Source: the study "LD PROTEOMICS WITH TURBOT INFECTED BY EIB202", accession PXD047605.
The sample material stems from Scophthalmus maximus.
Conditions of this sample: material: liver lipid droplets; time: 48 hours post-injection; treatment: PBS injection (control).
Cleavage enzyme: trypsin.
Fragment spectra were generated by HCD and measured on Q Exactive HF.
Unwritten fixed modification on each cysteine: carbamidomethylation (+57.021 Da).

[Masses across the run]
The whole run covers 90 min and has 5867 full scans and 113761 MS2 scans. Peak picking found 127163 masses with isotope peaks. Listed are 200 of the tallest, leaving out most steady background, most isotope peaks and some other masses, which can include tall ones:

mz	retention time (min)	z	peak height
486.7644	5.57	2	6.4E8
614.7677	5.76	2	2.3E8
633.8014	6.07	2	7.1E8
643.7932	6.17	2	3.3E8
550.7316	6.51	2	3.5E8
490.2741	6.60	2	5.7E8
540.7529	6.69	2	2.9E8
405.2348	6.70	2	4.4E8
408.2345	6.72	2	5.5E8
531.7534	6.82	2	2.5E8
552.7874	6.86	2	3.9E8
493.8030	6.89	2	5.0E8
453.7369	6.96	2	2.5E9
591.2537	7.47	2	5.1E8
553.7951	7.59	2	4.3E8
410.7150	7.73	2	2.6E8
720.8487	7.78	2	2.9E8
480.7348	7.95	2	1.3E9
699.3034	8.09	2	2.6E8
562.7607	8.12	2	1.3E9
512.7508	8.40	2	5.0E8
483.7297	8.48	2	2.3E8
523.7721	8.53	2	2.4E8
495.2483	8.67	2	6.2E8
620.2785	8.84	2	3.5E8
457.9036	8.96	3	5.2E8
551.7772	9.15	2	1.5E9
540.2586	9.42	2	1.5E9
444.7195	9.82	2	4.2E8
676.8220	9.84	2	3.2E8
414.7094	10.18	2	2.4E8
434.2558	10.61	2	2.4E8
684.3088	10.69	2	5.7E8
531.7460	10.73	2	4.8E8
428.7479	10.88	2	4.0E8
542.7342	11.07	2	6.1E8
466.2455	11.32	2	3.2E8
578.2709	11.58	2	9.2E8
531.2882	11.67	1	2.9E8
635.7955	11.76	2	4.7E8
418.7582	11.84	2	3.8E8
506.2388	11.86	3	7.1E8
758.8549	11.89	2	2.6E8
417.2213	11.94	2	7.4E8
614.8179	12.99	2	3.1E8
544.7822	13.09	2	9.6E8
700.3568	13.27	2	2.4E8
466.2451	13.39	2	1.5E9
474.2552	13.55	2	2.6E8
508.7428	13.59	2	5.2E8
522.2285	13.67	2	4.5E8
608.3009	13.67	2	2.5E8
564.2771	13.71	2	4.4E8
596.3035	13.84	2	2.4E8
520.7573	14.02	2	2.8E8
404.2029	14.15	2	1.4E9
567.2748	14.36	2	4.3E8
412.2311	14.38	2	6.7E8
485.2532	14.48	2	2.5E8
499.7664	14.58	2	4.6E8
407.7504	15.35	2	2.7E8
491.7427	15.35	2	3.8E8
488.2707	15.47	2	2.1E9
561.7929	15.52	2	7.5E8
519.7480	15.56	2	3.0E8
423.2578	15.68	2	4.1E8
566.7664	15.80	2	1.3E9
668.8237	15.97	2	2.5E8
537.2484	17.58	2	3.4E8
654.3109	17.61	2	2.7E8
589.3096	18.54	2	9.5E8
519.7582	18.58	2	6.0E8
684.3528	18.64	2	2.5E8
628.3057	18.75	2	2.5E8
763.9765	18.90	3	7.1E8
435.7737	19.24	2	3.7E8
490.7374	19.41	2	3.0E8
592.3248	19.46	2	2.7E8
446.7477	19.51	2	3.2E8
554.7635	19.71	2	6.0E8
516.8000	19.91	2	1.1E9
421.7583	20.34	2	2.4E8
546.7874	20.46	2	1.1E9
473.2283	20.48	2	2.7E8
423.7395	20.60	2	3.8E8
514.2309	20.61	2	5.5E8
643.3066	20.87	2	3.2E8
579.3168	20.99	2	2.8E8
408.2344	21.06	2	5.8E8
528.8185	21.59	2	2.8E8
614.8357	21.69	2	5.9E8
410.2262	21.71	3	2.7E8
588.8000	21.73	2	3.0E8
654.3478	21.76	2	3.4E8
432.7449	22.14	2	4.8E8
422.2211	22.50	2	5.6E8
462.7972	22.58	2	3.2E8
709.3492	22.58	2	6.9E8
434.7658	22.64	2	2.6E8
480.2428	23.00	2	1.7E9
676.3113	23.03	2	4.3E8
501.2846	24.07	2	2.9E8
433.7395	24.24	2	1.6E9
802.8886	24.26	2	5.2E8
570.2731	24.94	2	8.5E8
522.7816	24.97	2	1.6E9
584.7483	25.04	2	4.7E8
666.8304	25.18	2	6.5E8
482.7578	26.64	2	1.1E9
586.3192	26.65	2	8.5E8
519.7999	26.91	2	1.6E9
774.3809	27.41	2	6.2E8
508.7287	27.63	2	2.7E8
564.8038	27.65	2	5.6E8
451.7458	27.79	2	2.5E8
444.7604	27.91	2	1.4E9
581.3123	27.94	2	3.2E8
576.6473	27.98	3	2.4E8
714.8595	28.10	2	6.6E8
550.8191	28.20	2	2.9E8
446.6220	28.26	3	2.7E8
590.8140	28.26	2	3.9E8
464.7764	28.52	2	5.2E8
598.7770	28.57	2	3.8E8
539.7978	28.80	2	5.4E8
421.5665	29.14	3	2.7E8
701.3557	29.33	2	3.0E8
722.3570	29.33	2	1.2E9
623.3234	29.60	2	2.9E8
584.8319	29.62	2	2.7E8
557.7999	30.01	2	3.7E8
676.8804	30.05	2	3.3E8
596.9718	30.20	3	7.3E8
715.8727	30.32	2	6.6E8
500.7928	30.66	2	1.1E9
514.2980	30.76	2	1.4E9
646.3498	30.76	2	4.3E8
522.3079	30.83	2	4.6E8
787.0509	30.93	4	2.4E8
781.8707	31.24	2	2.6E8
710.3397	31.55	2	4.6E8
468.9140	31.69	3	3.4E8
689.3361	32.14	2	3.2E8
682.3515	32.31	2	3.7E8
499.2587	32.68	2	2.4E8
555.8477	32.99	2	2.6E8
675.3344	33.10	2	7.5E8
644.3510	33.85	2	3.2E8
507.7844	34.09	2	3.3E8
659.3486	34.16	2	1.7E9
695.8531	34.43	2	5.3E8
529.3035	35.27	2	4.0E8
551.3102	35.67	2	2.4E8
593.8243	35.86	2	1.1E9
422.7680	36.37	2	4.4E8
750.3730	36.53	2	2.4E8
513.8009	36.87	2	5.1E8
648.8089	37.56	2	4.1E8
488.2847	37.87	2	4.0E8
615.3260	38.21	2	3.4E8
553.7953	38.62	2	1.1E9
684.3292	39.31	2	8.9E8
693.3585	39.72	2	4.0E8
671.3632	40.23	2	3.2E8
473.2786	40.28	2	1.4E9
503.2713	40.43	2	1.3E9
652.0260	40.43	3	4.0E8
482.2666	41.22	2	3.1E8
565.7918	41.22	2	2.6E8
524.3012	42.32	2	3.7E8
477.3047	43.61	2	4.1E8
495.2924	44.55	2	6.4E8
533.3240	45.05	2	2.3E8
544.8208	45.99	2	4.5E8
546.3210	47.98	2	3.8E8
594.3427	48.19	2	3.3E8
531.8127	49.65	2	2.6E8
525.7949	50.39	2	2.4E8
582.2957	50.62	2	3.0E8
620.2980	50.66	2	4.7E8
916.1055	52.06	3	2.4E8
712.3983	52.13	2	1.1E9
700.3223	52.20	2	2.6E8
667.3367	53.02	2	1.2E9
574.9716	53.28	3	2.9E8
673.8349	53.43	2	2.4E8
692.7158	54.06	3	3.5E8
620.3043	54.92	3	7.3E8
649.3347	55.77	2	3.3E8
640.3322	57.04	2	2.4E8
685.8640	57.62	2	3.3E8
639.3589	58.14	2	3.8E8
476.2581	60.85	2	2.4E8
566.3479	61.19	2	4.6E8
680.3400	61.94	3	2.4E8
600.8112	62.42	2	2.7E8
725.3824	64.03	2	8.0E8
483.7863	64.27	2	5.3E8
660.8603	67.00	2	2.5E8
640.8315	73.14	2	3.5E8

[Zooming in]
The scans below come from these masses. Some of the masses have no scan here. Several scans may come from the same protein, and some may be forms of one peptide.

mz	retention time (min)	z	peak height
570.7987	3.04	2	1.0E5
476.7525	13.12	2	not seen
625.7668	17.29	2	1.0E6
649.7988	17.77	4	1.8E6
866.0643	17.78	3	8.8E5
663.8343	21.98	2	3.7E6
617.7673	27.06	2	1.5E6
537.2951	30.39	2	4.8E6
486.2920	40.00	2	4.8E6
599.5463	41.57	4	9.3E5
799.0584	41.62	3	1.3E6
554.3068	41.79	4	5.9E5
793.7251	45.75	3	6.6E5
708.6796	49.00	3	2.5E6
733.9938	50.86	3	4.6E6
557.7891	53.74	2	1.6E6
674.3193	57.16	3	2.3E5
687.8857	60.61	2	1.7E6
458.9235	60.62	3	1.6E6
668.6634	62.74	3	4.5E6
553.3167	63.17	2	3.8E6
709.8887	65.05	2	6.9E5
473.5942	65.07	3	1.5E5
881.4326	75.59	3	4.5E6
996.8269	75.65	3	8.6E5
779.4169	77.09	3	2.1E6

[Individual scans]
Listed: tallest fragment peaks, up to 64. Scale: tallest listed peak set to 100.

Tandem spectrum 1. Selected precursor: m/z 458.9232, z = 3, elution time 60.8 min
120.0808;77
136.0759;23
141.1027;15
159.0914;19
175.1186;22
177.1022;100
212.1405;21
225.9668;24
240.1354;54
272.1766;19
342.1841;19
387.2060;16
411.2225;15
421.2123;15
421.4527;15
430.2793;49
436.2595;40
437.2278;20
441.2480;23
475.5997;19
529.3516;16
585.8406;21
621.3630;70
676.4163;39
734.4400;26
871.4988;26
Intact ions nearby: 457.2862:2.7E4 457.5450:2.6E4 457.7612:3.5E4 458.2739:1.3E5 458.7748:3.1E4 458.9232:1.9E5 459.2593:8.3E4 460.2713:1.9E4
Marked peaks: 411.2225 is y3 +TYK; 621.3630 is y5 +PL; 734.4400 is y6 +I; 871.4988 is y7 +H; 436.2595 is y7++; 585.8406 is y9++ +LW; 177.1022 is a2; 437.2278 is internal-LWH; 120.0808 is F immonium; 136.0759 is Y immonium; 159.0914 is W immonium
Interpretation: GFLWHIPLTYK, very strong, 98%

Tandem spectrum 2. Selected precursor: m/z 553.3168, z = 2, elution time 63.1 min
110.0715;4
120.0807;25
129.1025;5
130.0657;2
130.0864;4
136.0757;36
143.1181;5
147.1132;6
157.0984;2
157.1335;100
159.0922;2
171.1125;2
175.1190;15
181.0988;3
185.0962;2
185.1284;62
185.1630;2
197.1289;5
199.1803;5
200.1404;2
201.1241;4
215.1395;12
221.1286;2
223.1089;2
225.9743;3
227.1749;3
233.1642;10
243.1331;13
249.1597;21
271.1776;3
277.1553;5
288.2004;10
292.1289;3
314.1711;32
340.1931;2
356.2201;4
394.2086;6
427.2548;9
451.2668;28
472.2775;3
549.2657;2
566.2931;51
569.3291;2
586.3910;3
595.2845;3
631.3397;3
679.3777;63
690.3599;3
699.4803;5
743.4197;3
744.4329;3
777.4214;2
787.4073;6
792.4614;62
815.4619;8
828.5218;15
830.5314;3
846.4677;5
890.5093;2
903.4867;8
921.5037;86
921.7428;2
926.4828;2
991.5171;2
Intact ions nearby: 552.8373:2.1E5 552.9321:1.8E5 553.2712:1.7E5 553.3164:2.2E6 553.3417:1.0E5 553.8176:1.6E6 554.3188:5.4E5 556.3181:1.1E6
Marked peaks: 175.1190 is y1 +R; 288.2004 is y2 +L; 451.2668 is y3 +Y; 566.2931 is y4 +D; 679.3777 is y5 +I; 340.1931 is y5++; 792.4614 is y6 +L; 921.5037 is y7 +E; 185.1284 is b2 +AL; 314.1711 is b3 +E; 427.2548 is b4 +L; 271.1776 is y2-NH3; 549.2657 is y4-NH3; 903.4867 is y7-H2O; 157.1335 is a2; 199.1803 is internal-LI-CO; 215.1395 is internal-LE-CO; 227.1749 is internal-LI; 243.1331 is internal-LE; 249.1597 is internal-YL-CO; 277.1553 is internal-YL; 356.2201 is internal-LEL; 136.0757 is Y immonium
Interpretation: ALELIDYLR, very strong, 99%

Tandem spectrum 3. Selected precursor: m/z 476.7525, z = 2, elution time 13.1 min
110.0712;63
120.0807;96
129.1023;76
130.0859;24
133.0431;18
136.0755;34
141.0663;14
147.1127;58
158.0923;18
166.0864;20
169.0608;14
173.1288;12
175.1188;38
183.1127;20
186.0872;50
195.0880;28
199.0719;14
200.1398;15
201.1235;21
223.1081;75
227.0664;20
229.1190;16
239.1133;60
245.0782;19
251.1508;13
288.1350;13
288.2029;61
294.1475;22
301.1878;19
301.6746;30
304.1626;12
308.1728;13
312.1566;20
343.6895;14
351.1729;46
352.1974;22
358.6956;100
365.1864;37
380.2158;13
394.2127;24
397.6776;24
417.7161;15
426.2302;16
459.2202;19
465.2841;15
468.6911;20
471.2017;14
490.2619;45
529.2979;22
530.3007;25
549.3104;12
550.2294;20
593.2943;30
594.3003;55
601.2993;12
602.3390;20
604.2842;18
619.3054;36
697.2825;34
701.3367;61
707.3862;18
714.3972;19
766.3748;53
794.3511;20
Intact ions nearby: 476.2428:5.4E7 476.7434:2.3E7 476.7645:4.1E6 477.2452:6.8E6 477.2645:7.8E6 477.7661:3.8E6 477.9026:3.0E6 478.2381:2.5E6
Marked peaks: 166.0864 is y1 +F; 351.1729 is y3 +NA; 601.2993 is y5 +IH; 714.3972 is y6 +L; 426.2302 is y7++ +H; 239.1133 is b2 +TH; 352.1974 is b3 +L; 465.2841 is b4 +I; 602.3390 is b5 +H; 301.6746 is b5++; 358.6956 is b6++ +N; 394.2127 is b7++ +A; 471.2017 is y4-NH3; 417.7161 is y7-NH3++; 110.0712 is H immonium; 120.0807 is F immonium
Interpretation: THLIHNAF, very strong, 99%

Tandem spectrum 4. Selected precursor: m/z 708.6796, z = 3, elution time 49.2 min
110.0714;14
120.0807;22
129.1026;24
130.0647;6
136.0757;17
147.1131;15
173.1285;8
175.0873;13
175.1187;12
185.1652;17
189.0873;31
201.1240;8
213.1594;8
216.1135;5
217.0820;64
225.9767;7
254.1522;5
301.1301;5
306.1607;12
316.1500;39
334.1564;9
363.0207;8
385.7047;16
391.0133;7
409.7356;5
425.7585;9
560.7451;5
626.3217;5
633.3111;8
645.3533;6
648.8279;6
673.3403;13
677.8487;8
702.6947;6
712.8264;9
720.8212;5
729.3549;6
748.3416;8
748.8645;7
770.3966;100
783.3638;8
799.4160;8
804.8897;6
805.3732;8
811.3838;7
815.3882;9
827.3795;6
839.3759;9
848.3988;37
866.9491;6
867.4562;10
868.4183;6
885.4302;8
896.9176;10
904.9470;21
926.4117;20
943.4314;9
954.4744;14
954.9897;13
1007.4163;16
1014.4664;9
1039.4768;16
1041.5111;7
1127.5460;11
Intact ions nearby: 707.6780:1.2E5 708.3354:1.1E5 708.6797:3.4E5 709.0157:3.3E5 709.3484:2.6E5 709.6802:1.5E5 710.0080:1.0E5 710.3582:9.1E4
Marked peaks: 175.1187 is y1 +R; 673.3403 is y5; 770.3966 is y6 +P; 385.7047 is y6++; 885.4302 is y7 +D; 1014.4664 is y8 +E; 1127.5460 is y9 +L; 712.8264 is y11++ +CH; 748.3416 is y12++ +A; 804.8897 is y13++ +L; 848.3988 is y14++ +S; 904.9470 is y15++ +L; 954.4744 is y16++ +V; 217.0820 is b2 +SE; 316.1500 is b3 +V; 189.0873 is a2; 173.1285 is internal-LS-CO; 185.1652 is internal-VL-CO; 201.1240 is internal-LS; 213.1594 is internal-VL; 110.0714 is H immonium
Interpretation: SEVLSLACHLEDPPCLQR, very strong, 99%

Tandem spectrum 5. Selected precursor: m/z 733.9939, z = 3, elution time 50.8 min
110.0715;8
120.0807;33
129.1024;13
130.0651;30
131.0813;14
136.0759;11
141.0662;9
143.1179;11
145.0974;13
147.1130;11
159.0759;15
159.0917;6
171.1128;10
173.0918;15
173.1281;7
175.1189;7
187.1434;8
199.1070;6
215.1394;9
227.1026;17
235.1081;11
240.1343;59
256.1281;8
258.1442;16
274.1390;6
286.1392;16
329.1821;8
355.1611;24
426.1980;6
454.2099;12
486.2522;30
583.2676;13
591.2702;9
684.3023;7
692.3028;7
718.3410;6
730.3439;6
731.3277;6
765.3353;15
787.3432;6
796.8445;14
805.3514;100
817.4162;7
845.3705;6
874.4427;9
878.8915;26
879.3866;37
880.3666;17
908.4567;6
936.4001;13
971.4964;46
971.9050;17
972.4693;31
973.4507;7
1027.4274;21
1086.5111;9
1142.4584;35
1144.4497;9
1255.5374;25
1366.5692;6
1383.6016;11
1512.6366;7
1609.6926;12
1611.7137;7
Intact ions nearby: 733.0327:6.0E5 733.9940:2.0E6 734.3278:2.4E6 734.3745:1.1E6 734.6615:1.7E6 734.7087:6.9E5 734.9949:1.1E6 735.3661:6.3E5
Marked peaks: 147.1130 is y1 +K; 454.2099 is y3 +CF; 765.3353 is y6 +SSH; 880.3666 is y7 +D; 1027.4274 is y8 +F; 1142.4584 is y9 +D; 1255.5374 is y10 +L; 1383.6016 is y11 +Q; 692.3028 is y11++; 1512.6366 is y12 +E; 805.3514 is y13++ +P; 878.8915 is y14++ +F; 936.4001 is y15++ +D; 971.9050 is y16++ +A; 159.0759 is b2 +GT; 258.1442 is b3 +V; 329.1821 is b4 +A; 591.2702 is b6 +DF; 1609.6926 is b15; 129.1024 is y1-H2O; 1366.5692 is y11-NH3; 796.8445 is y13-NH3++; 141.0662 is b2-H2O; 240.1343 is b3-H2O; 426.1980 is b5-H2O; 131.0813 is a2; 143.1179 is internal-VA-CO; 171.1128 is internal-VA; 199.1070 is internal-PE-CO; 227.1026 is internal-PE; 286.1392 is internal-VAD; 355.1611 is internal-PEQ; 583.2676 is internal-PEQLD; 730.3439 is internal-PEQLDF; 110.0715 is H immonium; 120.0807 is F immonium; 879.3866 is y14++ isotope
Interpretation: GTVADFPEQLDFDSSHCFK, very strong, 99%

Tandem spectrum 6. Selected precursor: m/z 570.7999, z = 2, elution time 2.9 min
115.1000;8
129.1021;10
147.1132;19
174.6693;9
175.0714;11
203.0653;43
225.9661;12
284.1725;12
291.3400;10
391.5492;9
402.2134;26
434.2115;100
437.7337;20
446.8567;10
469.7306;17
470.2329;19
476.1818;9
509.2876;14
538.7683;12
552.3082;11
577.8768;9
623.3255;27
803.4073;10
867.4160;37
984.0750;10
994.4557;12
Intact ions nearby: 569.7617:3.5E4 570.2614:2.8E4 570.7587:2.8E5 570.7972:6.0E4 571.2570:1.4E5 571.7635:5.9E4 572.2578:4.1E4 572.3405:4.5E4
Marked peaks: none made
Interpretation: no peptide assigned

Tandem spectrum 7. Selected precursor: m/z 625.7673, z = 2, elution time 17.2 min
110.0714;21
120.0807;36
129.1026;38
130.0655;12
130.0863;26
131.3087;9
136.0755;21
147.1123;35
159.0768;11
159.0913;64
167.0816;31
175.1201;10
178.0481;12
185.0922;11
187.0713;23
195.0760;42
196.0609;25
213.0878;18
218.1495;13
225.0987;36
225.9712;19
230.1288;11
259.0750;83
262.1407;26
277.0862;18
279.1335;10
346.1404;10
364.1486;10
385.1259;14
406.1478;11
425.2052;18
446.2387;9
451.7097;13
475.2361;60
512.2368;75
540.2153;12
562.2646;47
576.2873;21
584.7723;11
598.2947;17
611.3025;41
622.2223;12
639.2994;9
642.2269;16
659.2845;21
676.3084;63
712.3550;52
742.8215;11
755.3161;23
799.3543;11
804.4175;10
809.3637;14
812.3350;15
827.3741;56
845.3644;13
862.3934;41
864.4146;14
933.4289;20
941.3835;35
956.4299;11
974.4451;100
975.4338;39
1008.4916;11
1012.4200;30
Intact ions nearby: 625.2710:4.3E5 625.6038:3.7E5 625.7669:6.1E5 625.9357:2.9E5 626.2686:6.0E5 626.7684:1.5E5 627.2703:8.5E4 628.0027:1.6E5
Marked peaks: 147.1123 is y1 +K; 262.1407 is y2 +D; 425.2052 is y3 +Y; 512.2368 is y4 +S; 611.3025 is y5 +V; 712.3550 is y6 +T; 827.3741 is y7 +D; 974.4451 is y8 +F; 277.0862 is b2 +EM[Oxidation]; 129.1026 is y1-H2O; 130.0863 is y1-NH3; 809.3637 is y7-H2O; 956.4299 is y8-H2O; 213.0878 is b2-CH4SO; 259.0750 is b2-H2O; 406.1478 is b3-H2O; 622.2223 is b5-H2O; 346.1404 is internal-FDT-H2O; 364.1486 is internal-FDT; 120.0807 is F immonium; 136.0755 is Y immonium
Interpretation: EM[Oxidation]FDTVSYDK, very strong, 99%

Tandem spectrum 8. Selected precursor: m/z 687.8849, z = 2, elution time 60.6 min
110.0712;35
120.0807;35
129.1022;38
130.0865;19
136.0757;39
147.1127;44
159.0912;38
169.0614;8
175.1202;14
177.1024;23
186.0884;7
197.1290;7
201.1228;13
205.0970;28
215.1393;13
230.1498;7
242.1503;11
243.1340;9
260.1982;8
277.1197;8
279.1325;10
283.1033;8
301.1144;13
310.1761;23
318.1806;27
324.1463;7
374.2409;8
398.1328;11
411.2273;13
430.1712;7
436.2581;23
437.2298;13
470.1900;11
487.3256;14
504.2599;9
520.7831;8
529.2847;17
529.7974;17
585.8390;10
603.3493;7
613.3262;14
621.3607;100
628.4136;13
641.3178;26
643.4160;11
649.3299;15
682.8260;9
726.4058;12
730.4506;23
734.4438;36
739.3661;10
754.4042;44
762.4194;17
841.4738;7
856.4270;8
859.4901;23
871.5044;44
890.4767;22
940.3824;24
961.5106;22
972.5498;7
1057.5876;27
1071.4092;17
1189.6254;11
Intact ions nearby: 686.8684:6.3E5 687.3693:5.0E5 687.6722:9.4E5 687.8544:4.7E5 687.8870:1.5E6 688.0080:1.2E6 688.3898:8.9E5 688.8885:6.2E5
The same neutral mass as scan 1, in a different charge state and at about the same time. Shared peaks include scan 1's y3, y5, y6, y7, y7++ and y9++.
Marked peaks: 147.1127 is y1 +K; 310.1761 is y2 +Y; 411.2273 is y3 +T; 621.3607 is y5 +PL; 734.4438 is y6 +I; 871.5044 is y7 +H; 436.2581 is y7++; 1057.5876 is y8 +W; 585.8390 is y9++ +L; 205.0970 is b2 +GF; 318.1806 is b3 +L; 504.2599 is b4 +W; 641.3178 is b5 +H; 754.4042 is b6 +I; 129.1022 is y1-H2O; 130.0865 is y1-NH3; 603.3493 is y5-H2O; 520.7831 is y8-NH3++; 177.1024 is a2; 613.3262 is a5; 726.4058 is a6; 197.1290 is internal-LT-H2O; 215.1393 is internal-LT; 324.1463 is internal-WH; 437.2298 is internal-LWH; 110.0712 is H immonium; 120.0807 is F immonium; 136.0757 is Y immonium; 159.0912 is W immonium
Interpretation: GFLWHIPLTYK, very strong, 99%

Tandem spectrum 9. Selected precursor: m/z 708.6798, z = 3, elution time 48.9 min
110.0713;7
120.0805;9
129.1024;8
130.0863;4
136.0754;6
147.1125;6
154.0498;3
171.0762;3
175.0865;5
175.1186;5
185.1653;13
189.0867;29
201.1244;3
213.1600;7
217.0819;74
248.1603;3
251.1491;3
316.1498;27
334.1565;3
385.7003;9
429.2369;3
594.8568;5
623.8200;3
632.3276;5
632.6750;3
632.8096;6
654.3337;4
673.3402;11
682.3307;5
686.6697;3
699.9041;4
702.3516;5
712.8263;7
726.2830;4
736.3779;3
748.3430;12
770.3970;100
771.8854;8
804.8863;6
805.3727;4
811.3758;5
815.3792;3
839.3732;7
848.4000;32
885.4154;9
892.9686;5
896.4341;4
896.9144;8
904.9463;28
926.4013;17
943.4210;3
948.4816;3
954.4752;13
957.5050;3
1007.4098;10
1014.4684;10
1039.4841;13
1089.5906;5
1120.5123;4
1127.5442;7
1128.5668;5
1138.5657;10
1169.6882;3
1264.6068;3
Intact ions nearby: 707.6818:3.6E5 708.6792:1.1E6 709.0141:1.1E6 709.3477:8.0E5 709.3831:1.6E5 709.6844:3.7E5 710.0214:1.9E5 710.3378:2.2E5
The same precursor as scan 4 and at about the same time. The peaks in common include scan 4's y8, y9, y11++, y12++, y13++, y14++, y15++ and y16++.
Marked peaks: 175.1186 is y1 +R; 673.3402 is y5; 770.3970 is y6 +P; 385.7003 is y6++; 885.4154 is y7 +D; 1014.4684 is y8 +E; 1127.5442 is y9 +L; 1264.6068 is y10 +H; 632.8096 is y10++; 712.8263 is y11++ +C; 748.3430 is y12++ +A; 804.8863 is y13++ +L; 848.4000 is y14++ +S; 904.9463 is y15++ +L; 954.4752 is y16++ +V; 217.0819 is b2 +SE; 316.1498 is b3 +V; 429.2369 is b4 +L; 896.4341 is y15-NH3++; 189.0867 is a2; 185.1653 is internal-VL-CO; 201.1244 is internal-LS; 213.1600 is internal-VL; 251.1491 is internal-HL; 110.0713 is H immonium
Interpretation: SEVLSLACHLEDPPCLQR, very strong, 99%

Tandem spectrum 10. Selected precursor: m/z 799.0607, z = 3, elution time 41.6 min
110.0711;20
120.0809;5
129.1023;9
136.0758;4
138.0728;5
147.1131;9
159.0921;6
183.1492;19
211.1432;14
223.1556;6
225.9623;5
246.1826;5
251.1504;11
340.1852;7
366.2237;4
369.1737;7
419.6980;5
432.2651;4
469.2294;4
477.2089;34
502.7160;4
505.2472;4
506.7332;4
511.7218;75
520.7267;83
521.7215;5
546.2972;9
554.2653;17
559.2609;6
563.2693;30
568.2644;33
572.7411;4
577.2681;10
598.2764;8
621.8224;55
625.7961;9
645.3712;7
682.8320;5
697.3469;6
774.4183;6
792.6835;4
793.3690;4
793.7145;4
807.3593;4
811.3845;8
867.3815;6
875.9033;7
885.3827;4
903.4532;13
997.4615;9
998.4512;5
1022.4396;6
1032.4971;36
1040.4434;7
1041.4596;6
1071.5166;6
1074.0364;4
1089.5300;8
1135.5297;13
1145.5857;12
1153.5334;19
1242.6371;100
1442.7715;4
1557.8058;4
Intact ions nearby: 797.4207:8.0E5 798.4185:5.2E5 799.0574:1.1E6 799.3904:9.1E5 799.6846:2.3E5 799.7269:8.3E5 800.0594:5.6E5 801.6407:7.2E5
Marked peaks: 147.1131 is y1 +K; 246.1826 is y2 +V; 432.2651 is y3 +W; 546.2972 is y4 +N; 645.3712 is y5 +V; 774.4183 is y6 +E; 903.4532 is y7 +E; 1032.4971 is y8 +E; 1145.5857 is y9 +I; 1242.6371 is y10 +P; 621.8224 is y10++; 1442.7715 is y12 +SI; 251.1504 is b2 +HL; 369.1737 is b6++; 419.6980 is b7++ +T; 477.2089 is b8++ +D; 1040.4434 is b9 +S; 520.7267 is b9++; 1153.5334 is b10 +I; 577.2681 is b10++; 625.7961 is b11++ +P; 811.3845 is b14++ +IEE; 875.9033 is b15++ +E; 129.1023 is y1-H2O; 1022.4396 is b9-H2O; 511.7218 is b9-H2O++; 1089.5300 is b10-CH4SO; 1135.5297 is b10-H2O; 568.2644 is b10-H2O++; 223.1556 is a2; 183.1492 is internal-IP-CO; 211.1432 is internal-IP; 340.1852 is internal-PIE; 469.2294 is internal-PIEE; 598.2764 is internal-PIEEE; 110.0711 is H immonium; 159.0921 is W immonium
Interpretation: HLM[Oxidation]TTHTDSIPIEEEVNWVK, very strong, 99%

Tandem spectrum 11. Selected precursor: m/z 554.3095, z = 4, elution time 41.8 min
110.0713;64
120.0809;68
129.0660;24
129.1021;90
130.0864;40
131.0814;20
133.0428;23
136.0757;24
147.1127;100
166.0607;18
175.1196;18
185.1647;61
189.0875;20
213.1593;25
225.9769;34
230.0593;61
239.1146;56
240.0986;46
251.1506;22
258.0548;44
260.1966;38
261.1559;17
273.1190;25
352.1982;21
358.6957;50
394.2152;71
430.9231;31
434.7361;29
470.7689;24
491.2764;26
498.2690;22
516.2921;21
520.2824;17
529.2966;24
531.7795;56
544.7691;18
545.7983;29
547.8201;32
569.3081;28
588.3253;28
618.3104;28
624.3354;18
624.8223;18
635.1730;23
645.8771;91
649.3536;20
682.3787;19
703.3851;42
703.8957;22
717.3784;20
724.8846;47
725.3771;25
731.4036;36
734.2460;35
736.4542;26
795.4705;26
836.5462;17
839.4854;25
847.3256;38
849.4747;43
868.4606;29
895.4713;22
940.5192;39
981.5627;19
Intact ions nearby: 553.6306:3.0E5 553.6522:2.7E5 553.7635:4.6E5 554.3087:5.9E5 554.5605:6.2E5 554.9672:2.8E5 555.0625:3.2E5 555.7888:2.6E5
Relative to scan 3, this peptide measures about 1261.72 Da heavier. Recurring here: that scan's b2, b3, b6++ and b7++.
Marked peaks: 147.1127 is y1 +K; 261.1559 is y2 +N; 131.0814 is y2++; 839.4854 is y8; 940.5192 is y9 +T; 470.7689 is y9++; 239.1146 is b2 +TH; 352.1982 is b3 +L; 358.6957 is b6++ +IHN; 394.2152 is b7++ +A; 531.7795 is b9++ +FQ; 588.3253 is b10++ +L; 129.1021 is y1-H2O; 130.0864 is y1-NH3; 110.0713 is H immonium; 120.0809 is F immonium
Interpretation: THLIHNAFQLVTSGHLAINK, very strong, 99%

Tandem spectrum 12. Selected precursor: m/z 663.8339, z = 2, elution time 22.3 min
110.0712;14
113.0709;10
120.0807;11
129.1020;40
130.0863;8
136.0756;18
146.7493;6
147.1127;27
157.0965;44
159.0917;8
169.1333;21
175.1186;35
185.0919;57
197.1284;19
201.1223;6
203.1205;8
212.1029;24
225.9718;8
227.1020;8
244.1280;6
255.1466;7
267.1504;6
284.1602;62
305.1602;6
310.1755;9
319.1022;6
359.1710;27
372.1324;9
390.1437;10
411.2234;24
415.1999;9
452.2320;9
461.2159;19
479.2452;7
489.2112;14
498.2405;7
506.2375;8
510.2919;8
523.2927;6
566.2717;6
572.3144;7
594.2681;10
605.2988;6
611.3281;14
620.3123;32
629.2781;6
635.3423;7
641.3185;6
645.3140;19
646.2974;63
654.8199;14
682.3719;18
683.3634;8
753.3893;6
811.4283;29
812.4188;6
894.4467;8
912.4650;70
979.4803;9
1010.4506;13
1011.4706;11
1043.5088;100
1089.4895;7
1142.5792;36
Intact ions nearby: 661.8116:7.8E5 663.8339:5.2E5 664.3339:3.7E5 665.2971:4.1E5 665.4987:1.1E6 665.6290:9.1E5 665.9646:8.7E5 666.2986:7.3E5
Marked peaks: 147.1127 is y1 +K; 310.1755 is y2 +Y; 411.2234 is y3 +T; 510.2919 is y4 +V; 682.3719 is y6 +AT; 912.4650 is y8 +TE; 1043.5088 is y9 +M; 1142.5792 is y10 +V; 620.3123 is y11++ +P; 185.0919 is b2 +SP; 284.1602 is b3 +V; 415.1999 is b4 +M; 129.1020 is y1-H2O; 130.0863 is y1-NH3; 894.4467 is y8-H2O; 498.2405 is b5-H2O; 157.0965 is a2; 169.1333 is internal-PV-CO; 197.1284 is internal-PV; 201.1223 is internal-TV; 136.0756 is Y immonium
Interpretation: SPVMTEATVTYK, very strong, 99%

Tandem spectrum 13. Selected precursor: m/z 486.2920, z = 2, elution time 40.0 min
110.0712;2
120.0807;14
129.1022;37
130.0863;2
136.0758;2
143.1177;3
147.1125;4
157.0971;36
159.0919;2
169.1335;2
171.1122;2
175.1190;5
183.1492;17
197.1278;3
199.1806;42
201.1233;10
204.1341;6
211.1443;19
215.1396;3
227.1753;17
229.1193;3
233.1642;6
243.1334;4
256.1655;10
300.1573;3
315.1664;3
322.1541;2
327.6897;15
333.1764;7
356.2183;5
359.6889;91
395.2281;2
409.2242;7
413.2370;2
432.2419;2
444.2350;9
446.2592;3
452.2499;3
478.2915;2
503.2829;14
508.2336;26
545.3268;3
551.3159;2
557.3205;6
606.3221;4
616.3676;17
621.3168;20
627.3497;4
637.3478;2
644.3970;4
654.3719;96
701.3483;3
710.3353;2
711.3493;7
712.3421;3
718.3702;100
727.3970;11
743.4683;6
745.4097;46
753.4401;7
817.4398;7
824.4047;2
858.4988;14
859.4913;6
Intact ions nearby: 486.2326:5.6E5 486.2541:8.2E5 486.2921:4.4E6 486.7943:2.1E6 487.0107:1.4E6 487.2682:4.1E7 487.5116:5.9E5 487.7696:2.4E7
Marked peaks: 147.1125 is y1 +K; 204.1341 is y2 +G; 333.1764 is y3 +E; 446.2592 is y4 +L; 503.2829 is y5 +G; 616.3676 is y6 +L; 745.4097 is y7 +E; 858.4988 is y8 +L; 227.1753 is b2 +LL; 356.2183 is b3 +E; 129.1022 is y1-H2O; 130.0863 is y1-NH3; 315.1664 is y3-H2O; 727.3970 is y7-H2O; 199.1806 is a2; 300.1573 is internal-ELG; 413.2370 is internal-LELG
Interpretation: LLELGLEGK, very strong, 99%
Likely co-fragmented peptide: GVVPLWM[Oxidation]R, 2+, precursor 487.27. Ions: 157.0971 is b2; 175.1190 is y1; 256.1655 is b3; 322.1541 is y2; 508.2336 is y3; 621.3168 is y4; 718.3702 is y5; 817.4398 is y6

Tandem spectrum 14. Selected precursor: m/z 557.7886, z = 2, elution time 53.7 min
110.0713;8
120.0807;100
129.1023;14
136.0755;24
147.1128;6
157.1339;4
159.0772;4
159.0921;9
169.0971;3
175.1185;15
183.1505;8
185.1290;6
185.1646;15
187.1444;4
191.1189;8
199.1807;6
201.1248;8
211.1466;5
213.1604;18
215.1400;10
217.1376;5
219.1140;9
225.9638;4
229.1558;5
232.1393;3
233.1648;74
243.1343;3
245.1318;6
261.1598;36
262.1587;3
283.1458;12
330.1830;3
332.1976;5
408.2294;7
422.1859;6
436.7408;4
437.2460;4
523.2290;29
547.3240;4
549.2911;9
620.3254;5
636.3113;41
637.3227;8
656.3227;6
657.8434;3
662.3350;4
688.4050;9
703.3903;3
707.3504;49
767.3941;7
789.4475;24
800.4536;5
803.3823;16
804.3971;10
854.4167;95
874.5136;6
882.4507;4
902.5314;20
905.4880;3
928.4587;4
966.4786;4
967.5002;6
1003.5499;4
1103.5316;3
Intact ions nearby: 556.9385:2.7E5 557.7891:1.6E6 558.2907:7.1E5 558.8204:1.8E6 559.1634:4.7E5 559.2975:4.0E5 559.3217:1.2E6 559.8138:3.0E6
Marked peaks: 175.1185 is y1 +R; 422.1859 is y3 +CS; 523.2290 is y4 +T; 636.3113 is y5 +L; 707.3504 is y6 +A; 854.4167 is y7 +F; 967.5002 is y8 +L; 261.1598 is b2 +FL; 408.2294 is b3 +F; 233.1648 is a2; 157.1339 is internal-AL-CO; 185.1290 is internal-AL; 187.1444 is internal-LT-CO; 191.1189 is internal-FA-CO; 215.1400 is internal-LT; 219.1140 is internal-FA; 332.1976 is internal-LFA; 120.0807 is F immonium
Interpretation: FLFALTCSR, very strong, 99%

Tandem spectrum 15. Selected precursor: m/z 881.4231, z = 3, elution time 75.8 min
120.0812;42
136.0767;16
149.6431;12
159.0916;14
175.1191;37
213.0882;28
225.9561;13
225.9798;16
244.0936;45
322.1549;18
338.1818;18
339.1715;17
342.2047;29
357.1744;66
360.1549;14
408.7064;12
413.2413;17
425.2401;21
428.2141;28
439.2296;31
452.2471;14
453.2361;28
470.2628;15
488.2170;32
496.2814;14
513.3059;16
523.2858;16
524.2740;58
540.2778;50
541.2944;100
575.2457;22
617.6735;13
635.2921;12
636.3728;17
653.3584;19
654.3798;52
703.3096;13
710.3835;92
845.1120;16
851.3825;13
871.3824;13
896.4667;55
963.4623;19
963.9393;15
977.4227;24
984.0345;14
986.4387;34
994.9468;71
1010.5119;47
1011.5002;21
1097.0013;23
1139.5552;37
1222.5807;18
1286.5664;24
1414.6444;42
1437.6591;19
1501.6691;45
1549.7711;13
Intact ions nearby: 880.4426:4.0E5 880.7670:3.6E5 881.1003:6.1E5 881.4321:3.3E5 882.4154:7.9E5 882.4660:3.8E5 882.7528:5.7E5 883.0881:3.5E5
Marked peaks: 175.1191 is y1 +R; 338.1818 is y2 +Y; 439.2296 is y3 +T; 540.2778 is y4 +T; 653.3584 is y5 +L; 710.3835 is y6 +G; 896.4667 is y7 +W; 1010.5119 is y8 +N; 1139.5552 is y9 +E; 1286.5664 is y10 +M[Oxidation]; 1414.6444 is y12 +GA; 1501.6691 is y13 +S; 994.9468 is y17++; 244.0936 is b2 +QD; 357.1744 is b3 +L; 470.2628 is b4 +I; 541.2944 is b5 +A; 654.3798 is b6 +I; 1222.5807 is y10-CH4SO; 635.2921 is y10-NH3++; 986.4387 is y17-NH3++; 339.1715 is b3-H2O; 452.2471 is b4-H2O; 453.2361 is b4-NH3; 523.2858 is b5-H2O; 524.2740 is b5-NH3; 636.3728 is b6-H2O; 513.3059 is a5; 213.0882 is internal-PD; 342.2047 is internal-DLI; 360.1549 is internal-PDF; 413.2413 is internal-DLIA; 488.2170 is internal-PDFQ; 575.2457 is internal-PDFQS; 120.0812 is F immonium; 136.0767 is Y immonium; 159.0916 is W immonium
Interpretation: QDLIAIPDFQSGAM[Oxidation]ENWGLTTYR, very strong, 99%

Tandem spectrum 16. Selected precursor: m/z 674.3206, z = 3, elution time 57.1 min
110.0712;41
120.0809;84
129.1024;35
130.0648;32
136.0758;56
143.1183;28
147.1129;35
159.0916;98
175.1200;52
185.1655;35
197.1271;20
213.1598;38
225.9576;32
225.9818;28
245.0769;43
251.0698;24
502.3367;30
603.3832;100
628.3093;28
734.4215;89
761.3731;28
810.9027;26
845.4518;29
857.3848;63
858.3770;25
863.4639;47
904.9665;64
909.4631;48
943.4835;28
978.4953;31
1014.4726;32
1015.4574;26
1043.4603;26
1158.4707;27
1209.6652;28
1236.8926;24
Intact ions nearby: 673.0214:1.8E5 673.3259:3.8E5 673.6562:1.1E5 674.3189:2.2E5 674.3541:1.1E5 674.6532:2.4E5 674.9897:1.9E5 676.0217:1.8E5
Marked peaks: 175.1200 is y1 +R; 502.3367 is y4 +TLL; 603.3832 is y5 +T; 734.4215 is y6 +M; 863.4639 is y7 +E; 978.4953 is y8 +D; 628.3093 is b5; 857.3848 is b8 +DGG; 1043.4603 is b9 +W; 1158.4707 is b10 +D; 845.4518 is y7-H2O; 858.3770 is b15-H2O++; 245.0769 is internal-ED; 110.0712 is H immonium; 136.0758 is Y immonium; 159.0916 is W immonium
Interpretation: VVHYEDGGWDEMTTLLR, very strong, 99%

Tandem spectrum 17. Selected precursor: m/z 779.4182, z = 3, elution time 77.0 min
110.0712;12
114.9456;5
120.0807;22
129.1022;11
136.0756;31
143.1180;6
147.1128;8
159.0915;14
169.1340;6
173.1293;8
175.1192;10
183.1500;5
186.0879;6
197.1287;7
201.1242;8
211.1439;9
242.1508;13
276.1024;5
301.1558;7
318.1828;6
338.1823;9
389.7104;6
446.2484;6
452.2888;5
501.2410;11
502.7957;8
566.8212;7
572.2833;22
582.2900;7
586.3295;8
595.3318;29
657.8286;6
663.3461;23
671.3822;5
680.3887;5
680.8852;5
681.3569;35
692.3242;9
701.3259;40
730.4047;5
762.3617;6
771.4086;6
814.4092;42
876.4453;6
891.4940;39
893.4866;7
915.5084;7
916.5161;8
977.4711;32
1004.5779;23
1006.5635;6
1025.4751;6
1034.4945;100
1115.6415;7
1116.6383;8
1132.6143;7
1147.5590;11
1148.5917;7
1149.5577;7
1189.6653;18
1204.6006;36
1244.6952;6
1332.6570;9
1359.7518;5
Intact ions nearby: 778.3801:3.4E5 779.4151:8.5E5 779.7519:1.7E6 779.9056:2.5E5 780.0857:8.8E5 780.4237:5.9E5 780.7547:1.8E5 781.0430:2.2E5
Marked peaks: 175.1192 is y1 +R; 338.1823 is y2 +Y; 501.2410 is y3 +Y; 572.2833 is y4 +A; 701.3259 is y5 +E; 814.4092 is y6 +L; 977.4711 is y7 +Y; 1034.4945 is y8 +G; 1204.6006 is y10 +GL; 1332.6570 is y11 +Q; 582.2900 is b5; 681.3569 is b6 +V; 389.7104 is b7++ +P; 891.4940 is b8 +L; 446.2484 is b8++; 1004.5779 is b9 +L; 502.7957 is b9++; 566.8212 is b10++ +Q; 1189.6653 is b11 +G; 595.3318 is b11++; 1359.7518 is b13 +LG; 680.3887 is b13++; 657.8286 is y11-H2O++; 771.4086 is y13-NH3++; 663.3461 is b6-H2O; 586.3295 is b11-H2O++; 671.3822 is b13-H2O++; 169.1340 is internal-VP-CO; 173.1293 is internal-TV-CO; 183.1500 is internal-PL-CO; 186.0879 is internal-QG; 197.1287 is internal-VP; 201.1242 is internal-TV; 211.1439 is internal-PL; 242.1508 is internal-LQ; 452.2888 is internal-PLLQ; 110.0712 is H immonium; 136.0756 is Y immonium; 680.8852 is b13++ isotope
Interpretation: LETHTVPLLQGLGYLEAYYR, very strong, 99%

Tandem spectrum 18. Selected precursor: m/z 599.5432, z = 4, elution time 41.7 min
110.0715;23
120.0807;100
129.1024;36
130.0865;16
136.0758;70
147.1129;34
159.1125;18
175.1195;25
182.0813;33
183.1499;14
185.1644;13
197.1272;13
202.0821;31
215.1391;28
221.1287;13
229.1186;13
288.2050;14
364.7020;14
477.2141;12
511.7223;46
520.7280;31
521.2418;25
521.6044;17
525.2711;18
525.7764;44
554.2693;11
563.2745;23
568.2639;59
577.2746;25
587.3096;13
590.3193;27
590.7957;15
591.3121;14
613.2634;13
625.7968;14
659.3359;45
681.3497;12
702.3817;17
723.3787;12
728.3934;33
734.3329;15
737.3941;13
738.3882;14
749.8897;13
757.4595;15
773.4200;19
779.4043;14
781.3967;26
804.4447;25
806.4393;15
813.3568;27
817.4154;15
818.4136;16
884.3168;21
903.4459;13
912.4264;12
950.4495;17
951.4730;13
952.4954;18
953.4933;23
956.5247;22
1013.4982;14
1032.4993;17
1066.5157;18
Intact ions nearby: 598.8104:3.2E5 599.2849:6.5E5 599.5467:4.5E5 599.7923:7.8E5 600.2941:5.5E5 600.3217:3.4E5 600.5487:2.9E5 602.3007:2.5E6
The same neutral mass as scan 10, at another charge and at about the same time. Shared peaks include scan 10's b8++, b9++, b10++, b11++, y1, y7 and y8.
Marked peaks: 147.1129 is y1 +K; 903.4459 is y7; 1032.4993 is y8 +E; 779.4043 is y13++; 477.2141 is b8++; 520.7280 is b9++ +S; 577.2746 is b10++ +I; 625.7968 is b11++ +P; 129.1024 is y1-H2O; 130.0865 is y1-NH3; 511.7223 is b9-H2O++; 568.2639 is b10-H2O++; 110.0715 is H immonium
Interpretation: HLM[Oxidation]TTHTDSIPIEEEVNWVK, strong, 90%

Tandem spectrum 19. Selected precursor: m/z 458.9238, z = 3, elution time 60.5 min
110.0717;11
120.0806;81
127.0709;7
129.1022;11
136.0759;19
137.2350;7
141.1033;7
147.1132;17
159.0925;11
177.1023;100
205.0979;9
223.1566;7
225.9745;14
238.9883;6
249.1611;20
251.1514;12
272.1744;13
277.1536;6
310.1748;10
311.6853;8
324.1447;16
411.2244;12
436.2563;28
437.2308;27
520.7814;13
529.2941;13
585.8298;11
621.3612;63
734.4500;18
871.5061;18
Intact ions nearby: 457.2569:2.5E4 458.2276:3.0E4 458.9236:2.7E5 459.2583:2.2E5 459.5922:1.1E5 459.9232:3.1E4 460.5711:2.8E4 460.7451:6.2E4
The same precursor as scan 1 and at about the same time. Recurring here: scan 1's y3, y5, y6, y7 and y7++.
Marked peaks: 147.1132 is y1 +K; 310.1748 is y2 +Y; 411.2244 is y3 +T; 621.3612 is y5 +PL; 734.4500 is y6 +I; 871.5061 is y7 +H; 436.2563 is y7++; 529.2941 is y8++ +W; 205.0979 is b2 +GF; 129.1022 is y1-H2O; 520.7814 is y8-NH3++; 177.1023 is a2; 223.1566 is internal-HI-CO; 251.1514 is internal-HI; 324.1447 is internal-WH; 437.2308 is internal-LWH; 110.0717 is H immonium; 120.0806 is F immonium; 136.0759 is Y immonium; 159.0925 is W immonium
Interpretation: GFLWHIPLTYK, very strong, 99%

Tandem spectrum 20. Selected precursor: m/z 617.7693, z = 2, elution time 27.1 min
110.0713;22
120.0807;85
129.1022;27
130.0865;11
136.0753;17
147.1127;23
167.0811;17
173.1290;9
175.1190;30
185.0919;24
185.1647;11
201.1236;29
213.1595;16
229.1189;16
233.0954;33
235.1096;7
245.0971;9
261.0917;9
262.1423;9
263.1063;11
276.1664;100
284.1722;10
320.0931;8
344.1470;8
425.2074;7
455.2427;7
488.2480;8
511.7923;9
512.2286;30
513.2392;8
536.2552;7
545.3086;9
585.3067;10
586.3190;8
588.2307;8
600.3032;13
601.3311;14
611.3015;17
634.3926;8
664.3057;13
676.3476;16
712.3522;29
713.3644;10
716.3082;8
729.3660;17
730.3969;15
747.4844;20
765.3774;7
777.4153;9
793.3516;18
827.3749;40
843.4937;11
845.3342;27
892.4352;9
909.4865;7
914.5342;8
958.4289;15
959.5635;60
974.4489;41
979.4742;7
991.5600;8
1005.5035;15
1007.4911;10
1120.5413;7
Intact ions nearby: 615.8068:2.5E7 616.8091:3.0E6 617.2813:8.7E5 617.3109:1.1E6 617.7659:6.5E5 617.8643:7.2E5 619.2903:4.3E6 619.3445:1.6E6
Against scan 7, the neutral mass is about 16.00 Da lighter. Shared peaks include scan 7's y1, y2, y3, y4, y5, y6, y7 and y8. Shifted by that mass: scan 7's b2 to 261.0917.
Marked peaks: 147.1127 is y1 +K; 262.1423 is y2 +D; 425.2074 is y3 +Y; 512.2286 is y4 +S; 611.3015 is y5 +V; 712.3522 is y6 +T; 827.3749 is y7 +D; 974.4489 is y8 +F; 261.0917 is b2 +EM; 129.1022 is y1-H2O; 130.0865 is y1-NH3; 233.0954 is a2; 120.0807 is F immonium; 136.0753 is Y immonium
Interpretation: EMFDTVSYDK, very strong, 99%

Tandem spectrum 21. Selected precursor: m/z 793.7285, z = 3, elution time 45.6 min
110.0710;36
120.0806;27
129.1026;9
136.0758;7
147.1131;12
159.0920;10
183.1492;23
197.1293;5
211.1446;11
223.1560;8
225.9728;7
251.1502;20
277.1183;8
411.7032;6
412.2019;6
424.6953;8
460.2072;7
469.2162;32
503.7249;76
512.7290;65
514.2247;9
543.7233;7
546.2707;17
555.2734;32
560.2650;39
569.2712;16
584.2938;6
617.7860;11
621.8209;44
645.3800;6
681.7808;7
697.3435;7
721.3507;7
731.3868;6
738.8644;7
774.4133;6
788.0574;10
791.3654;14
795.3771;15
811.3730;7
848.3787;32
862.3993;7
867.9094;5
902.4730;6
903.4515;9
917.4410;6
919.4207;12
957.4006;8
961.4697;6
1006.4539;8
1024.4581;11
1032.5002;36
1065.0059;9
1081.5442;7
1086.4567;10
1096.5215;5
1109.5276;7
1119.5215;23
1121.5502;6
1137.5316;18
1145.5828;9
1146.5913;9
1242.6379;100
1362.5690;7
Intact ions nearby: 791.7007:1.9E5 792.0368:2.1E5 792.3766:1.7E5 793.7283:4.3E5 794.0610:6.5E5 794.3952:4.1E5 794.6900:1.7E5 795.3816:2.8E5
Relative to scan 18, the neutral mass is about 15.98 Da lighter. Shared peaks include scan 18's y1, y7 and y8. Moved by the same mass, divided by the ion's charge: scan 18's b8++ to 469.2162, b9++ to 512.7290, b10++ to 569.2712.
Marked peaks: 147.1131 is y1 +K; 645.3800 is y5; 774.4133 is y6 +E; 903.4515 is y7 +E; 1032.5002 is y8 +E; 1145.5828 is y9 +I; 1242.6379 is y10 +P; 621.8209 is y10++; 1065.0059 is y18++; 1121.5502 is y19++ +L; 251.1502 is b2 +HL; 584.2938 is b5 +MTT; 721.3507 is b6 +H; 411.7032 is b7++ +T; 469.2162 is b8++ +D; 1024.4581 is b9 +S; 512.7290 is b9++; 1137.5316 is b10 +I; 569.2712 is b10++; 617.7860 is b11++ +P; 738.8644 is b13++ +IE; 867.9094 is b15++ +EE; 917.4410 is b16++ +V; 129.1026 is y1-H2O; 919.4207 is b8-H2O; 460.2072 is b8-H2O++; 1006.4539 is b9-H2O; 503.7249 is b9-H2O++; 1119.5215 is b10-H2O; 560.2650 is b10-H2O++; 223.1560 is a2; 788.0574 is p-NH3+++; 183.1492 is internal-IP-CO; 211.1446 is internal-IP; 697.3435 is internal-PIEEEV; 110.0710 is H immonium; 159.0920 is W immonium; 412.2019 is b7++ isotope; 1146.5913 is y9 isotope
Interpretation: HLMTTHTDSIPIEEEVNWVK, very strong, 99%

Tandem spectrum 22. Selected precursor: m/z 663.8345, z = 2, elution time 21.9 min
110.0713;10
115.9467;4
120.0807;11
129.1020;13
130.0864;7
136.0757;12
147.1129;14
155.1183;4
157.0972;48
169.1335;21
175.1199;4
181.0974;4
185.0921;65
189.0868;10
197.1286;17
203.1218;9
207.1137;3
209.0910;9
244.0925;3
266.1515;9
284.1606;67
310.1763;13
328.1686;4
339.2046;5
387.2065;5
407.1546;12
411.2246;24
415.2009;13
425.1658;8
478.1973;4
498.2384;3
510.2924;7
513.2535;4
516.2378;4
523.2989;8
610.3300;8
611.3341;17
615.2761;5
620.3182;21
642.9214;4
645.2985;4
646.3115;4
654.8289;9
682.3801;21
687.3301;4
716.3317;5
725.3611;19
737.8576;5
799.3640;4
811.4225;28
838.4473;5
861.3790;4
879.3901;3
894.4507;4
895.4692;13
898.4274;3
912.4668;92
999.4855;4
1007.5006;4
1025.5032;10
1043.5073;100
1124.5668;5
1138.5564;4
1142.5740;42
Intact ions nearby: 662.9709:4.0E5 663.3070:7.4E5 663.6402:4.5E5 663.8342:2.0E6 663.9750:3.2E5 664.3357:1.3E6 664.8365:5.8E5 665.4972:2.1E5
Same precursor as scan 12 and at about the same time. The peaks in common include that scan's y2, y3, y4, y6, y8, y9, y10 and y11++.
Marked peaks: 147.1129 is y1 +K; 310.1763 is y2 +Y; 411.2246 is y3 +T; 510.2924 is y4 +V; 611.3341 is y5 +T; 682.3801 is y6 +A; 811.4225 is y7 +E; 912.4668 is y8 +T; 1043.5073 is y9 +M; 1142.5740 is y10 +V; 620.3182 is y11++ +P; 185.0921 is b2 +SP; 284.1606 is b3 +V; 415.2009 is b4 +M; 716.3317 is b7 +TEA; 129.1020 is y1-H2O; 130.0864 is y1-NH3; 894.4507 is y8-H2O; 1025.5032 is y9-H2O; 513.2535 is y9-H2O++; 1124.5668 is y10-H2O; 266.1515 is b3-H2O; 498.2384 is b5-H2O; 799.3640 is b8-H2O; 898.4274 is b9-H2O; 999.4855 is b10-H2O; 157.0972 is a2; 387.2065 is a4; 654.8289 is p-H2O++; 169.1335 is internal-PV-CO; 197.1286 is internal-PV; 328.1686 is internal-PVM; 136.0757 is Y immonium
Interpretation: SPVMTEATVTYK, very strong, 99%
Likely co-fragmented peptide: EPDTATSFDQGLDSPAAHK, 3+, precursor 662.97. Ions: 523.2989 is y5; 610.3300 is y6; 725.3611 is y7; 838.4473 is y8; 895.4692 is y9; 1138.5564 is y11

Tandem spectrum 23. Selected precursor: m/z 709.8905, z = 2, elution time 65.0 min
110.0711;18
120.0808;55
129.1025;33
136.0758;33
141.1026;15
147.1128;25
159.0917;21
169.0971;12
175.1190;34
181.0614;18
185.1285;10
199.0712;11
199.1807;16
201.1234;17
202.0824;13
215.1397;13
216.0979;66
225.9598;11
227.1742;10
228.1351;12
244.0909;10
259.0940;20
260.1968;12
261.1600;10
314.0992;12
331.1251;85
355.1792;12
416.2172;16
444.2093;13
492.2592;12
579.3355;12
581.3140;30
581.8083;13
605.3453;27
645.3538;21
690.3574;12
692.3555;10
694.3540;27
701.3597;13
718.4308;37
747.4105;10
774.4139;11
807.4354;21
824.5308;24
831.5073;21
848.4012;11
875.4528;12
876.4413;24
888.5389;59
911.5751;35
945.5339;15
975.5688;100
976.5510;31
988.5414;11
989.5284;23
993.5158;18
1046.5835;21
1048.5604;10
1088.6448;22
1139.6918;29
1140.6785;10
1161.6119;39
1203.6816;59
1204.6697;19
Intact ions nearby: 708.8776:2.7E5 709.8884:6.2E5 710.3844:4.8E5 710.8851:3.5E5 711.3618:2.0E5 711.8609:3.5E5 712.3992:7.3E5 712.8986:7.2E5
Marked peaks: 175.1190 is y1 +R; 492.2592 is y4 +M[Oxidation]VA; 605.3453 is y5 +L; 718.4308 is y6 +I; 831.5073 is y7 +L; 888.5389 is y8 +G; 975.5688 is y9 +S; 1088.6448 is y10 +L; 1203.6816 is y11 +D; 216.0979 is b2 +SQ; 331.1251 is b3 +D; 444.2093 is b4 +L; 824.5308 is y8-CH4SO; 199.0712 is b2-NH3; 314.0992 is b3-NH3; 416.2172 is a4
Interpretation: SQDLSGLILM[Oxidation]VAR, very strong, 99%

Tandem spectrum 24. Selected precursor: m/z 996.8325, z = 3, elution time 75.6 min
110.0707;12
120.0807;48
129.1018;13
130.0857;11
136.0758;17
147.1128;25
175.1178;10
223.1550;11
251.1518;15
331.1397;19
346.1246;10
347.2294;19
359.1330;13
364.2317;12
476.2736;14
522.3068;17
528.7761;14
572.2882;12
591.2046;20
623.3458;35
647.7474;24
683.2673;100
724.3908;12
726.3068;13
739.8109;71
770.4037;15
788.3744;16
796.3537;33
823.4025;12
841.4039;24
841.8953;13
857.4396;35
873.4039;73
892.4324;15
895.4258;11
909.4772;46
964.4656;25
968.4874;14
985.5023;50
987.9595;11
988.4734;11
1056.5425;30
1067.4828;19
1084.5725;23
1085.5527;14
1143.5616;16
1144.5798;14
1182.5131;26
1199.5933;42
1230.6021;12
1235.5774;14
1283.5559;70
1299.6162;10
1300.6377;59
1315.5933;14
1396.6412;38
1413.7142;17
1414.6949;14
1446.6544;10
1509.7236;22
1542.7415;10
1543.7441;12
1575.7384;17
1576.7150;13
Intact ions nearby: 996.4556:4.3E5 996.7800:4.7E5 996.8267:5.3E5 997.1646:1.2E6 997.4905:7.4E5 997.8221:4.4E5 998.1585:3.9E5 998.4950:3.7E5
Marked peaks: 147.1128 is y1 +K; 347.2294 is y3 +SI; 476.2736 is y4 +E; 770.4037 is y6 +FF; 857.4396 is y7 +S; 985.5023 is y8 +Q; 1084.5725 is y9 +V; 1199.5933 is y10 +D; 1300.6377 is y11 +T; 1413.7142 is y12 +L; 1542.7415 is y13 +E; 251.1518 is b2 +HI; 364.2317 is b3 +I; 522.3068 is b5 +TG; 623.3458 is b6 +T; 724.3908 is b7 +T; 909.4772 is b9 +GQ; 1056.5425 is b10 +F; 528.7761 is b10++; 1143.5616 is b11 +S; 572.2882 is b11++; 1230.6021 is b12 +S; 1575.7384 is b15 +SEE; 788.3744 is b15++; 895.4258 is b17++ +LT; 129.1018 is y1-H2O; 130.0857 is y1-NH3; 968.4874 is y8-NH3; 1299.6162 is b13-H2O; 223.1550 is a2; 346.1246 is internal-SEE; 110.0707 is H immonium; 120.0807 is F immonium; 1543.7441 is y13 isotope
Interpretation: HIITGTTGQFSSSEELTDVQSFFESIK, strong, 90%

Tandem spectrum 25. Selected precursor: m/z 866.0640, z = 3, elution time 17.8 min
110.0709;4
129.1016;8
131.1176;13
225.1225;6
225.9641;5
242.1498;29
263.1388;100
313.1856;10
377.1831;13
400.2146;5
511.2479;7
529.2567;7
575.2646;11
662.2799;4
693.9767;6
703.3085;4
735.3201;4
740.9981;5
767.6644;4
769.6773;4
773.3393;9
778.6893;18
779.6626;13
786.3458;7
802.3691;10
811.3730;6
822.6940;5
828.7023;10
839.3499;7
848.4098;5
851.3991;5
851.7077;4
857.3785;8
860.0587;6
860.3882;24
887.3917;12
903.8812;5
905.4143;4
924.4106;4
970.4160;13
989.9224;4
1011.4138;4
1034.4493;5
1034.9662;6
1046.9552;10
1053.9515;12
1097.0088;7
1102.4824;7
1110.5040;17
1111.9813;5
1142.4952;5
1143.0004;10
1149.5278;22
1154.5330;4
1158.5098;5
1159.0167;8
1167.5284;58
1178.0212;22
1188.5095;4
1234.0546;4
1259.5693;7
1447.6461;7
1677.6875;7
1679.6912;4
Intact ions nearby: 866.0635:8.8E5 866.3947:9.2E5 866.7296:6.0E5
Marked peaks: 263.1388 is y2 +PF; 377.1831 is y3 +N; 924.4106 is y7; 1149.5278 is y9 +PQ; 575.2646 is y9++; 857.3785 is y15++; 970.4160 is y17++ +PE; 1034.4493 is y18++ +K; 1142.4952 is y20++ +SE; 1178.0212 is y21++ +A; 242.1498 is b2 +IQ; 313.1856 is b3 +A; 400.2146 is b4 +S; 529.2567 is b5 +E; 1259.5693 is b12; 1447.6461 is b14 +ST; 905.4143 is b17++ +PQH; 1053.9515 is b19++ +CH; 1110.5040 is b20++ +L; 1167.5284 is b21++ +N; 225.1225 is b2-NH3; 511.2479 is b5-H2O; 1158.5098 is b21-H2O++; 1159.0167 is b21-NH3++; 860.0587 is p-H2O+++; 860.3882 is p-NH3+++; 110.0709 is H immonium; 1143.0004 is y20++ isotope
Interpretation: IQASEKPESSSDSTPQHCHLNPF, very strong, 99%

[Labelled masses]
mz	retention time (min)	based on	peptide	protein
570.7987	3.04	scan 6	unknown	-
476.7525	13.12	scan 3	THLIHNAF	Aminopeptidase (A0A2U9BS24)
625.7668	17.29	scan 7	EM[Oxidation]FDTVSYDK	Aminopeptidase (A0A2U9BS24)
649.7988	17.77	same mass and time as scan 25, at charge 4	IQASEKPESSSDSTPQHCHLNPF	Arsenite methyltransferase (A0A2U9B5N3)
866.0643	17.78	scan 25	IQASEKPESSSDSTPQHCHLNPF	Arsenite methyltransferase (A0A2U9B5N3)
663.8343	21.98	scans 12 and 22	SPVMTEATVTYK	Arsenite methyltransferase (A0A2U9B5N3)
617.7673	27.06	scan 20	EMFDTVSYDK	Aminopeptidase (A0A2U9BS24)
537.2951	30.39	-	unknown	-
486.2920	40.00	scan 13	LLELGLEGK	Aminopeptidase (A0A2U9BS24)
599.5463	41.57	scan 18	HLM[Oxidation]TTHTDSIPIEEEVNWVK	Aminopeptidase (A0A2U9BS24)
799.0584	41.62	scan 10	HLM[Oxidation]TTHTDSIPIEEEVNWVK	Aminopeptidase (A0A2U9BS24)
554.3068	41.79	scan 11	THLIHNAFQLVTSGHLAINK	Aminopeptidase (A0A2U9BS24)
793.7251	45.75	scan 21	HLMTTHTDSIPIEEEVNWVK	Aminopeptidase (A0A2U9BS24)
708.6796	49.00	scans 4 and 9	SEVLSLACHLEDPPCLQR	Aminopeptidase (A0A2U9BS24)
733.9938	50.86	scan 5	GTVADFPEQLDFDSSHCFK	Arsenite methyltransferase (A0A2U9B5N3)
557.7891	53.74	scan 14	FLFALTCSR	Aminopeptidase (A0A2U9BS24)
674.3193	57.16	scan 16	VVHYEDGGWDEMTTLLR	Aminopeptidase (A0A2U9BS24)
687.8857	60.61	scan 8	GFLWHIPLTYK	Aminopeptidase (A0A2U9BS24)
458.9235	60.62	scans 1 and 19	GFLWHIPLTYK	Aminopeptidase (A0A2U9BS24)
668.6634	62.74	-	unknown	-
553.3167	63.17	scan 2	ALELIDYLR	Aminopeptidase (A0A2U9BS24)
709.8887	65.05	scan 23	SQDLSGLILM[Oxidation]VAR	Aminopeptidase (A0A2U9BS24)
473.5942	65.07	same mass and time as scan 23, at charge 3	SQDLSGLILM[Oxidation]VAR	Aminopeptidase (A0A2U9BS24)
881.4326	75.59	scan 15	QDLIAIPDFQSGAM[Oxidation]ENWGLTTYR	Aminopeptidase (A0A2U9BS24)
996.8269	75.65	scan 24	HIITGTTGQFSSSEELTDVQSFFESIK	Aminopeptidase (A0A2U9BS24)
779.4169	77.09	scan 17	LETHTVPLLQGLGYLEAYYR	Aminopeptidase (A0A2U9BS24)

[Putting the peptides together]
- Scans 1, 2, 3, 4, 7, 8, 9, 10, 11, 13, 14, 15, 16, 17, 18, 19, 20, 21, 23 and 24: 14 peptides of Aminopeptidase (SMAX5B_011016, A0A2U9BS24). These scans cover residues 304-326, 429-438, 541-551, 561-580, 590-606, 618-666, 710-727, 782-790, 798-806, 810-822 and 854-880 of its 919 residues.
- Scans 5, 12, 22 and 25: 3 peptides of Arsenite methyltransferase (zgc:153372, A0A2U9B5N3). These scans cover residues 265-295 and 321-343 of its 361 residues.